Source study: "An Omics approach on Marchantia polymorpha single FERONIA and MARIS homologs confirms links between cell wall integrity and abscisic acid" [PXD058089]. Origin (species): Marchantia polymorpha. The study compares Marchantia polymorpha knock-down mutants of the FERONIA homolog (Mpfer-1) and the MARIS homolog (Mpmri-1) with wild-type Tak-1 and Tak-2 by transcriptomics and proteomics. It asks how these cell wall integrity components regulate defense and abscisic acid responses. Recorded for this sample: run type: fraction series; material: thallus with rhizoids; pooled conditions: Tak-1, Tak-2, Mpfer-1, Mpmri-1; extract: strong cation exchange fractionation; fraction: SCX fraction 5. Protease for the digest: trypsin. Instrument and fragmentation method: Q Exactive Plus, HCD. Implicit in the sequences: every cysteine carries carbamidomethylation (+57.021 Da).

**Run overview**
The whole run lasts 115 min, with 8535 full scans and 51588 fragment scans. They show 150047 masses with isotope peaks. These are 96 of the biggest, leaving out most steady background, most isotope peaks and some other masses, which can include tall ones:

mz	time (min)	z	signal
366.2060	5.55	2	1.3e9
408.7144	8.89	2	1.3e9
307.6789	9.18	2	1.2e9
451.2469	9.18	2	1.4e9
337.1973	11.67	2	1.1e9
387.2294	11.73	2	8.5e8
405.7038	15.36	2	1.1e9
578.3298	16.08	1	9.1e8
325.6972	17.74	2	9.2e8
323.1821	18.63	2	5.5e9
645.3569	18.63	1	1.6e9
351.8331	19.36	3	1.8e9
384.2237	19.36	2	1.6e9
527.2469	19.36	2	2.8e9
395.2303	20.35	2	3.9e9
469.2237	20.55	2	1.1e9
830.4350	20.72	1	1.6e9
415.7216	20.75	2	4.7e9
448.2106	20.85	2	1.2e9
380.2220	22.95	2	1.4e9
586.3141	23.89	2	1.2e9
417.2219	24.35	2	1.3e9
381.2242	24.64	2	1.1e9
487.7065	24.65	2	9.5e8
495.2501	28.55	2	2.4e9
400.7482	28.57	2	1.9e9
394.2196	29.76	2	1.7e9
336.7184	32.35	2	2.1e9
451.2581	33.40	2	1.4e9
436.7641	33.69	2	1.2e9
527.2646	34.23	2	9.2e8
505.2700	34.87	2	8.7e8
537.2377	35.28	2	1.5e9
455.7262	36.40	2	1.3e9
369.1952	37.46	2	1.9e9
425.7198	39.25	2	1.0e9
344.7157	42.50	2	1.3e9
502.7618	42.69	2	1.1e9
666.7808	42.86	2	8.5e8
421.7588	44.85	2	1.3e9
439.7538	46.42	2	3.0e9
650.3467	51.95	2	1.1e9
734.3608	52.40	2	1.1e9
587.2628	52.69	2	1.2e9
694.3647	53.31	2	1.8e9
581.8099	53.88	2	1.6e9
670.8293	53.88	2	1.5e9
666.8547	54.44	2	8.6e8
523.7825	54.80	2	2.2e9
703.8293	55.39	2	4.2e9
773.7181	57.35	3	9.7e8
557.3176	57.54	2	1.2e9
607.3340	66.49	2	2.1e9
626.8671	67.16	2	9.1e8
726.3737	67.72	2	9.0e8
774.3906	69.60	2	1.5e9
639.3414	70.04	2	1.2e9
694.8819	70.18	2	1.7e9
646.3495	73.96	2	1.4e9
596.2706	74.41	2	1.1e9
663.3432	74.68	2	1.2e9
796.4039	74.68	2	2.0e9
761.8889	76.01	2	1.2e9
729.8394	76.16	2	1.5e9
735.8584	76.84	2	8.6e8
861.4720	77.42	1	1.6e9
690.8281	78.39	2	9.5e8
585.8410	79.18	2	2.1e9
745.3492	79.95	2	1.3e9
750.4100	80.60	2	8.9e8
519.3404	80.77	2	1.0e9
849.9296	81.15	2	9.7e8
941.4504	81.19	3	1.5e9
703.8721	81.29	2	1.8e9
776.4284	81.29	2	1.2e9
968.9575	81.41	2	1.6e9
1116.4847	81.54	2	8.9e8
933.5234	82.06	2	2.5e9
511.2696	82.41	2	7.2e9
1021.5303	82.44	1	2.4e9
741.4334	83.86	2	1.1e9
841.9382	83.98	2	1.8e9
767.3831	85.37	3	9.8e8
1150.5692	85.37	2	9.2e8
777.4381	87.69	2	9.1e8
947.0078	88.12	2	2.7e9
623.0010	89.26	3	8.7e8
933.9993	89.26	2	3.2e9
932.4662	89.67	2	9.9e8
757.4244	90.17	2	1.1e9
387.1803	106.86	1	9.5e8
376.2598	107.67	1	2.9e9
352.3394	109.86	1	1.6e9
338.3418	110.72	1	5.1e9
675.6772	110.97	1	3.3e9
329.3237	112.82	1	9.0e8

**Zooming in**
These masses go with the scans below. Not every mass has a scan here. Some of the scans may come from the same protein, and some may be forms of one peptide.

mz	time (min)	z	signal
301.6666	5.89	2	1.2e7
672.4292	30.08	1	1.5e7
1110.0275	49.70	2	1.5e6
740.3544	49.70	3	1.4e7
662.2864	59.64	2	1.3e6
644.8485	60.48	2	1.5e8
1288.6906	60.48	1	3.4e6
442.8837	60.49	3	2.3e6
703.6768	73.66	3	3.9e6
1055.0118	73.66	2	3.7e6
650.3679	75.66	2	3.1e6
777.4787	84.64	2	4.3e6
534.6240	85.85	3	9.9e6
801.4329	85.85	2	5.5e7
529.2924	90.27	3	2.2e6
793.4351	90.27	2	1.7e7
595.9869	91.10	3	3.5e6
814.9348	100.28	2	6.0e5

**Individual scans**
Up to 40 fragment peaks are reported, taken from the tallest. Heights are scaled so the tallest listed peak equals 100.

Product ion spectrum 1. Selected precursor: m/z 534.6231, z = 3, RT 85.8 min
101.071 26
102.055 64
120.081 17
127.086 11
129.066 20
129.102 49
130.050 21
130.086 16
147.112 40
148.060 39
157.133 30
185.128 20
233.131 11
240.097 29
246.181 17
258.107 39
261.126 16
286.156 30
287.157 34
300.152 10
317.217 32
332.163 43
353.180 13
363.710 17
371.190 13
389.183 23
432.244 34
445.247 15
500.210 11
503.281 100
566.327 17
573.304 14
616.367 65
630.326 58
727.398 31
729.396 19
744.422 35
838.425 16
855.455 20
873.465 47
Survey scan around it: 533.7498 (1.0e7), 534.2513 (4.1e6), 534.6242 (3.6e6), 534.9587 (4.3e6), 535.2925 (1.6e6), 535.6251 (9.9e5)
Potential peptides:
  ALM[+15.9949]LQGVEQLADAVK [99%]
Source protein: Uncharacterized protein (AXG93_2619s1100, A0A176VMT4)
Fragment assignments: {"101.071": "immonium Q", "102.055": "immonium E", "129.102": "y1-H2O", "130.086": "y1-NH3", "147.112": "y1", "157.133": "a2", "185.128": "b2", "233.131": "int(LM[+15.9949]-CO)", "240.097": "int(EQ-H2O)", "246.181": "y2", "258.107": "int(EQ)", "261.126": "int(LM[+15.9949])", "300.152": "int(LAD)", "317.217": "y3", "332.163": "b3", "353.180": "int(EQL-H2O)", "363.710": "y7-H2O++", "371.190": "int(EQL)", "389.183": "int(M[+15.9949]LQ)", "432.244": "y4", "445.247": "b4", "503.281": "y5", "566.327": "b6-CH4SO", "573.304": "b5", "616.367": "y6", "630.326": "b6", "727.398": "y7-NH3", "729.396": "b7", "744.422": "y7", "855.455": "y8-H2O", "873.465": "y8"}

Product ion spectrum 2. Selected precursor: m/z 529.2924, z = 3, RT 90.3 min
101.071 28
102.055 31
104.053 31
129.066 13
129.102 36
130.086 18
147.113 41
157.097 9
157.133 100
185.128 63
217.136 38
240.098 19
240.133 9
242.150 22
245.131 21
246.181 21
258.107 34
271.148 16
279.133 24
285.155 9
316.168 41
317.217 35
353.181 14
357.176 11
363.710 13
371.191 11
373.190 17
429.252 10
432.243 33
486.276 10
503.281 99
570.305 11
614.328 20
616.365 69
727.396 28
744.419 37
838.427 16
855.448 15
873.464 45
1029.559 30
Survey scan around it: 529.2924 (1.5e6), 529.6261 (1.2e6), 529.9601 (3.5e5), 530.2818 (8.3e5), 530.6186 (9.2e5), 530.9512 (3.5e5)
Compared with scan 1, this peptide measures about 15.99 Da lighter. The peaks in common include that scan's y1, y2, y3, y4, y5, y6, y7 and y8. Shifted by that mass: scan 1's b3 to 316.168, b4 to 429.252, b6 to 614.328.
Potential peptides:
  ALMLQGVEQLADAVK [99%]
Source protein: Uncharacterized protein (AXG93_2619s1100, A0A176VMT4)
Fragment assignments: {"101.071": "immonium Q", "102.055": "immonium E", "104.053": "immonium M", "129.102": "y1-H2O", "130.086": "y1-NH3", "147.113": "y1", "157.097": "int(GV)", "157.133": "a2", "185.128": "b2", "217.136": "int(LM-CO)", "240.098": "int(EQ-H2O)", "242.150": "int(LQ)", "245.131": "int(LM)", "246.181": "y2", "258.107": "int(EQ)", "285.155": "int(QGV)", "316.168": "b3", "317.217": "y3", "353.181": "int(EQL-H2O)", "357.176": "int(VEQ)", "363.710": "y7-H2O++", "371.191": "int(EQL)", "373.190": "int(MLQ)", "429.252": "b4", "432.243": "y4", "486.276": "int(LMLQ)", "503.281": "y5", "570.305": "y11-H2O++", "614.328": "b6", "616.365": "y6", "727.396": "y7-NH3", "744.419": "y7", "855.448": "y8-H2O", "873.464": "y8", "1029.559": "y10"}

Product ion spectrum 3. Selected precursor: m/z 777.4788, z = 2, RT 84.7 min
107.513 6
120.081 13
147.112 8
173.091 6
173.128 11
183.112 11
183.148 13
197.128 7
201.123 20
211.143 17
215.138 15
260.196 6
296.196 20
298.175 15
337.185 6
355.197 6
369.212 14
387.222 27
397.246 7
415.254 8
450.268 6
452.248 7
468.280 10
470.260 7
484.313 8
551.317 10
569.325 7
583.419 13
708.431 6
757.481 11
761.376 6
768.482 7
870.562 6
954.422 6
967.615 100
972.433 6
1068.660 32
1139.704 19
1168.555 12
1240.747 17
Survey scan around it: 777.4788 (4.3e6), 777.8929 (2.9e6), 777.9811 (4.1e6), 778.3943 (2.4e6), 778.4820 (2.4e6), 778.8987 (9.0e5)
Potential peptides:
  VTLTATPISSPIILK [99%]
Source protein: Nuclear pore complex protein (Mp_3g23360, A0AAF6B3Y2)
Fragment assignments: {"147.112": "y1", "173.091": "int(TA)", "173.128": "a2", "183.112": "b2-H2O", "183.148": "int(PI-CO)", "197.128": "int(TL-H2O)", "201.123": "b2", "211.143": "int(PI)", "215.138": "int(TL)", "260.196": "y2", "296.196": "b3-H2O", "298.175": "int(PIS)", "387.222": "int(TLTA)", "397.246": "b4-H2O", "415.254": "b4", "468.280": "b5-H2O", "484.313": "y9++", "569.325": "b6-H2O", "583.419": "y5", "757.481": "y7", "870.562": "y8", "967.615": "y9", "1068.660": "y10", "1139.704": "y11", "1240.747": "y12"}

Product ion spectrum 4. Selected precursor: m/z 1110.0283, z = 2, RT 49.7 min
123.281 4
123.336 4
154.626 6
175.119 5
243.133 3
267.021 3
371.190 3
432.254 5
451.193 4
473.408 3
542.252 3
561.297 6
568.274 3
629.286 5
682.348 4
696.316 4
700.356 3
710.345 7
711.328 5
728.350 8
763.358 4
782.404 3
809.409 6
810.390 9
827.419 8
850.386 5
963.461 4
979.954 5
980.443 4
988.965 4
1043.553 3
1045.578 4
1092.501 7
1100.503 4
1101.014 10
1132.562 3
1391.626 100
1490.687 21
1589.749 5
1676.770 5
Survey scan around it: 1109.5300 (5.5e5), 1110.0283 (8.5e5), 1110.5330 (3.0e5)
Potential peptides:
  IEQGNSVVPSDELSSDEKER at M+1 [99%]
Source protein: Nuclear pore complex protein (Mp_3g23360, A0AAF6B3Y2)
Fragment assignments: {"175.119": "y1", "243.133": "b2", "371.190": "b3", "432.254": "y3", "542.252": "b5", "561.297": "y4", "629.286": "b6", "696.316": "y12++", "700.356": "a7", "710.345": "b7-H2O", "711.328": "b7-NH3", "728.350": "b7", "763.358": "y6", "809.409": "b8-H2O", "810.390": "b8-NH3", "827.419": "b8", "850.386": "y7", "963.461": "y8", "979.954": "y18-NH3++", "1092.501": "y9", "1100.503": "prec-H2O++", "1101.014": "prec-NH3++", "1391.626": "y12", "1490.687": "y13", "1589.749": "y14", "1676.770": "y15"}

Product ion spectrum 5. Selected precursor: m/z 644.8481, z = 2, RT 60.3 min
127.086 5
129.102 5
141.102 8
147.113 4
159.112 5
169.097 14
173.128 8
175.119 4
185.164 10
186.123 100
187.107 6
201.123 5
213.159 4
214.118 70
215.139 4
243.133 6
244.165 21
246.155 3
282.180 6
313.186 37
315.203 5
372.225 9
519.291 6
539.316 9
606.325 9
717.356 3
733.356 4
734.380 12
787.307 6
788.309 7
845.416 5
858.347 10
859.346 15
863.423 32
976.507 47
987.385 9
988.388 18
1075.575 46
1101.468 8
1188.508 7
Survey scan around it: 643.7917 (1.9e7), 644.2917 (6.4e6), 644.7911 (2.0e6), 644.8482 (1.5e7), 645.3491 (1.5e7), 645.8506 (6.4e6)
Potential peptides:
  NVVIEQSFGAPK [99%]
Source protein: Uncharacterized protein (AXG93_2619s1100, A0A176VMT4)
Fragment assignments: {"129.102": "y1-H2O", "141.102": "int(AP-CO)", "147.113": "y1", "169.097": "int(AP)", "185.164": "int(VI-CO)", "186.123": "a2", "213.159": "int(VI)", "214.118": "b2", "215.139": "int(IE-CO)", "243.133": "int(IE)", "244.165": "y2", "313.186": "b3", "315.203": "y3", "372.225": "y4", "519.291": "y5", "606.325": "y6", "717.356": "y7-NH3", "734.380": "y7", "845.416": "y8-H2O", "863.423": "y8", "976.507": "y9", "1075.575": "y10"}

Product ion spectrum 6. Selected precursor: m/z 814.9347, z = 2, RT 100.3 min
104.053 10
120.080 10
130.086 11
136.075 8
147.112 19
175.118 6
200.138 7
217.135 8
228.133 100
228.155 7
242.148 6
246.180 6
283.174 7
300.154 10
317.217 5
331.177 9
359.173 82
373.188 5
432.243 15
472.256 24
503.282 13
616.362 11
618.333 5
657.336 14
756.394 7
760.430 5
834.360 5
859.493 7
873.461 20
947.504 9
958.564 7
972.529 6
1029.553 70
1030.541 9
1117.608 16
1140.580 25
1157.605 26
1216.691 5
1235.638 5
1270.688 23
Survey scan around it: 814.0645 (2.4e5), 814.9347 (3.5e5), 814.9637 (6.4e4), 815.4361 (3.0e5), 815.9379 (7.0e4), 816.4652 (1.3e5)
Compared with scan 2, this peptide measures about 43.00 Da heavier. Shared peaks include that scan's y1, y2, y3, y4, y5, y6, y8 and y10. Moved by the same mass: that scan's b2 to 228.133, b3 to 359.173, b4 to 472.256, b6 to 657.336.
Potential peptides:
  [+43.0058]-ALMLQGVEQLADAVK [90%]
Source protein: Uncharacterized protein (AXG93_2619s1100, A0A176VMT4)
Fragment assignments: {"104.053": "immonium M", "130.086": "y1-NH3", "147.112": "y1", "200.138": "a2", "228.133": "b2", "242.148": "int(LQ)", "246.180": "y2", "300.154": "int(LAD)", "317.217": "y3", "331.177": "a3", "359.173": "b3", "373.188": "int(MLQ)", "432.243": "y4", "472.256": "b4", "503.282": "y5", "616.362": "y6", "657.336": "b6", "873.461": "y8", "972.529": "y9", "1029.553": "y10", "1140.580": "y11-NH3", "1157.605": "y11", "1270.688": "y12"}

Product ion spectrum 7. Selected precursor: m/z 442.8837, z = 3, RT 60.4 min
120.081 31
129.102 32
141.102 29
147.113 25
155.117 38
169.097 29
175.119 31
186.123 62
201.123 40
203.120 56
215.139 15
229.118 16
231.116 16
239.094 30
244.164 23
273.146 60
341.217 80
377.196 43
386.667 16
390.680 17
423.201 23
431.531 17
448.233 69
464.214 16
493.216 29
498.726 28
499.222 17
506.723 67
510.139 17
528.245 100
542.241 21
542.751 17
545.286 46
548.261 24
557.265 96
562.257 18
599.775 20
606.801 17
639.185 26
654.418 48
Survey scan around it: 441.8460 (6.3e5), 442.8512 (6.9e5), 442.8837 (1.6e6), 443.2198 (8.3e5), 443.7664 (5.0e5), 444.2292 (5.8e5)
Potential peptides: none found

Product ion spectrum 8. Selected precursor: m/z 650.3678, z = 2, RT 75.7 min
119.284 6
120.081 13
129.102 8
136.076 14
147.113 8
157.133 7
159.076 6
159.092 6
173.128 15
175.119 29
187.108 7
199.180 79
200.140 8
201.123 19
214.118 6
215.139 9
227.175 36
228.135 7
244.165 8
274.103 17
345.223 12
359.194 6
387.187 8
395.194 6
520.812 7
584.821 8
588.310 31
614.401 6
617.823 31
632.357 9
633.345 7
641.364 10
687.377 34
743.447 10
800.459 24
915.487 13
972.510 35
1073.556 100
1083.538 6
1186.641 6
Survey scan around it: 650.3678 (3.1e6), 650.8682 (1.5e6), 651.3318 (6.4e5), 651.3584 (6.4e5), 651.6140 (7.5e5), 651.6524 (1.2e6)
Potential peptides:
  LLTGDLVNEAVR [99%]
Source protein: Nuclear pore complex protein (Mp_3g23360, A0AAF6B3Y2)
Fragment assignments: {"159.076": "int(TG)", "175.119": "y1", "199.180": "a2", "214.118": "int(VN)", "215.139": "int(LT)", "227.175": "b2", "274.103": "int(TGD)", "345.223": "y3", "387.187": "int(LTGD)", "584.821": "y11-H2O++", "588.310": "y5", "641.364": "prec-H2O++", "687.377": "y6", "800.459": "y7", "915.487": "y8", "972.510": "y9", "1073.556": "y10", "1186.641": "y11"}

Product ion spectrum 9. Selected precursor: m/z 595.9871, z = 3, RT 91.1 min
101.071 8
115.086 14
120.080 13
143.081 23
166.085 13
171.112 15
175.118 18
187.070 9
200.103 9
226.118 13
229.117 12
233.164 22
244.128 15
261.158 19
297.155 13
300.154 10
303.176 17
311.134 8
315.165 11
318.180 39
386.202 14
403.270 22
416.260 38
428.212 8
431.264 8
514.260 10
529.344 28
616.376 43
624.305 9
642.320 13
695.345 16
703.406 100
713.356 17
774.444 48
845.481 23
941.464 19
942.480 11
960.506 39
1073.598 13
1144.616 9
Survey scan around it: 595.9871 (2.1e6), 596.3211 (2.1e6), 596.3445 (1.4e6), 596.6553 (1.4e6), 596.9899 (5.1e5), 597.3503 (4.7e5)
Potential peptides:
  AATAAQQALDAASSLLQR [99%]
Source protein: Nuclear pore complex protein (Mp_3g23360, A0AAF6B3Y2)
Fragment assignments: {"101.071": "immonium Q", "115.086": "a2", "143.081": "b2", "175.118": "y1", "187.070": "int(DA)", "200.103": "int(AQ)", "226.118": "b3-H2O", "229.117": "int(LD)", "244.128": "b3", "297.155": "b4-H2O", "300.154": "int(ALD)", "303.176": "y2", "315.165": "b4", "386.202": "b5", "416.260": "y3", "428.212": "int(QALD)", "514.260": "b6", "529.344": "y4", "616.376": "y5", "624.305": "b7-H2O", "642.320": "b7", "695.345": "b8-H2O", "703.406": "y6", "713.356": "b8", "774.444": "y7", "845.481": "y8", "941.464": "b10", "960.506": "y9", "1073.598": "y10"}

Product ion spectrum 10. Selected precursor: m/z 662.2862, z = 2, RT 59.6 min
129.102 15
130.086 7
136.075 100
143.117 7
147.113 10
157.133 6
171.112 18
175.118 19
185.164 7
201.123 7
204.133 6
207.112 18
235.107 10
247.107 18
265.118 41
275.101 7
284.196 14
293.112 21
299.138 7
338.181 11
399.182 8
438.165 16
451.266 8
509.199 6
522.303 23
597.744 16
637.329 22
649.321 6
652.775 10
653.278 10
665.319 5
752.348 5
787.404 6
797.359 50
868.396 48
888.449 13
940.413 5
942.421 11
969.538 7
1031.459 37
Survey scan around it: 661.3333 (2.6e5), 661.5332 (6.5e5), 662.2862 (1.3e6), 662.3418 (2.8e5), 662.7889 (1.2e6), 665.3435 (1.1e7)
Potential peptides:
  EYYACDALYR [99%]
Source protein: Nuclear pore complex protein (Mp_3g23360, A0AAF6B3Y2)
Fragment assignments: {"136.075": "immonium Y", "175.118": "y1", "207.112": "int(YA-CO)", "235.107": "int(YA)", "265.118": "a2", "275.101": "b2-H2O", "293.112": "b2", "338.181": "y2", "399.182": "y6++", "438.165": "b3-H2O", "451.266": "y3", "509.199": "b4-H2O", "522.303": "y4", "637.329": "y5", "653.278": "prec-H2O++", "797.359": "y6", "868.396": "y7", "1031.459": "y8"}

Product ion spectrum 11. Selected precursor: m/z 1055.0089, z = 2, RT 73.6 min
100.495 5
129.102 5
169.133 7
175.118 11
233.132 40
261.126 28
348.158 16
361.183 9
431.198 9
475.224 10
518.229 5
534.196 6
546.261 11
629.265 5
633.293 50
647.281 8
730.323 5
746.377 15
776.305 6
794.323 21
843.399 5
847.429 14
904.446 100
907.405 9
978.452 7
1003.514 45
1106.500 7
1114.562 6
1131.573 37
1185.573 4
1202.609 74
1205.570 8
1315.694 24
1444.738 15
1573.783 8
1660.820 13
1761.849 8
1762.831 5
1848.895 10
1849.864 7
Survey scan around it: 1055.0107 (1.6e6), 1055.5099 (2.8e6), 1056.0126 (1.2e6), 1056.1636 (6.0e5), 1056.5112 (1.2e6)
Potential peptides:
  M[+15.9949]ISTSEEIAQVGTISANGER [99%]
Source protein: Uncharacterized protein (AXG93_2619s1100, A0A176VMT4)
Fragment assignments: {"175.118": "y1", "233.132": "a2", "261.126": "b2", "348.158": "b3", "361.183": "y3", "431.198": "b4-H2O", "475.224": "y4", "518.229": "b5-H2O", "546.261": "y5", "633.293": "y6", "730.323": "b7-CH4SO", "746.377": "y7", "776.305": "b7-H2O", "794.323": "b7", "847.429": "y8", "904.446": "y9", "907.405": "b8", "978.452": "b9", "1003.514": "y10", "1106.500": "b10", "1131.573": "y11", "1202.609": "y12", "1205.570": "b11", "1315.694": "y13", "1444.738": "y14", "1573.783": "y15", "1660.820": "y16", "1761.849": "y17", "1848.895": "y18"}

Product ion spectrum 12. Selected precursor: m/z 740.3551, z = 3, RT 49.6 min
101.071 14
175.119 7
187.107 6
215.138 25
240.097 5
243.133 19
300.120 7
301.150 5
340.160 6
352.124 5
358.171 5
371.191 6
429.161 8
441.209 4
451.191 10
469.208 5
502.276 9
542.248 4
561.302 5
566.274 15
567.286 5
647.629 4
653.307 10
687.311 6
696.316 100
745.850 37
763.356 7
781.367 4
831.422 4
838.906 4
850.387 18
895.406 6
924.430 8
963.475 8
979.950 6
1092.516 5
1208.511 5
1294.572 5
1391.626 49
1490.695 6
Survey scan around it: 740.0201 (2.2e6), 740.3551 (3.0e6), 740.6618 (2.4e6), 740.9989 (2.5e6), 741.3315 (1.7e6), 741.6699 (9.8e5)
Potential peptides:
  IEQGNSVVPSDELSSDEKER at M+1 [99%]
Source protein: Nuclear pore complex protein (Mp_3g23360, A0AAF6B3Y2)
Fragment assignments: {"101.071": "immonium Q", "175.119": "y1", "187.107": "int(SV)", "215.138": "a2", "243.133": "b2", "300.120": "int(PSD)", "301.150": "int(NSV)", "358.171": "int(GNSV)", "371.191": "b3", "429.161": "int(PSDE)", "542.248": "int(PSDEL)", "561.302": "y4", "687.311": "y12-H2O++", "696.316": "y12++", "745.850": "y13++", "763.356": "y6", "838.906": "y15++", "850.387": "y7", "924.430": "y17++", "963.475": "y8", "979.950": "y18-NH3++", "1092.516": "y9", "1294.572": "y11", "1391.626": "y12", "1490.695": "y13"}

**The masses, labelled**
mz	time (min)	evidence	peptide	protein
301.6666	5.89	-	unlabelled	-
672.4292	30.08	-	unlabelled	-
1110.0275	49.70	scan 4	IEQGNSVVPSDELSSDEKER at M+1	Nuclear pore complex protein (A0AAF6B3Y2)
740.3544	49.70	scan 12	IEQGNSVVPSDELSSDEKER at M+1	Nuclear pore complex protein (A0AAF6B3Y2)
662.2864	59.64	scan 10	EYYACDALYR	Nuclear pore complex protein (A0AAF6B3Y2)
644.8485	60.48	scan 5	NVVIEQSFGAPK	Uncharacterized protein (A0A176VMT4)
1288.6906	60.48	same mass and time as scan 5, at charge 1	NVVIEQSFGAPK	Uncharacterized protein (A0A176VMT4)
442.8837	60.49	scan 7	unlabelled	-
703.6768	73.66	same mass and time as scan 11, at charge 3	M[+15.9949]ISTSEEIAQVGTISANGER	Uncharacterized protein (A0A176VMT4)
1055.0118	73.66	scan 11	M[+15.9949]ISTSEEIAQVGTISANGER	Uncharacterized protein (A0A176VMT4)
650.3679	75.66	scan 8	LLTGDLVNEAVR	Nuclear pore complex protein (A0AAF6B3Y2)
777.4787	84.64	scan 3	VTLTATPISSPIILK	Nuclear pore complex protein (A0AAF6B3Y2)
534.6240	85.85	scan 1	ALM[+15.9949]LQGVEQLADAVK	Uncharacterized protein (A0A176VMT4)
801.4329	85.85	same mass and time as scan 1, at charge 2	ALM[+15.9949]LQGVEQLADAVK	Uncharacterized protein (A0A176VMT4)
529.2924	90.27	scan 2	ALMLQGVEQLADAVK	Uncharacterized protein (A0A176VMT4)
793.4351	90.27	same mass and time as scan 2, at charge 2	ALMLQGVEQLADAVK	Uncharacterized protein (A0A176VMT4)
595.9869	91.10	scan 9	AATAAQQALDAASSLLQR	Nuclear pore complex protein (A0AAF6B3Y2)
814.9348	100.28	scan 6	[+43.0058]-ALMLQGVEQLADAVK	Uncharacterized protein (A0A176VMT4)

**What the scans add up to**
- Scans 1, 2, 5, 6 and 11: 3 peptides of Uncharacterized protein (AXG93_2619s1100, A0A176VMT4). These scans cover residues 47-61, 70-81 and 170-189 of its 600 residues.
- Scans 3, 4, 8, 9, 10 and 12: 5 peptides of Nuclear pore complex protein (Mp_3g23360, A0AAF6B3Y2). These scans cover residues 135-149, 539-550, 832-841 and 846-883 of its 1126 residues.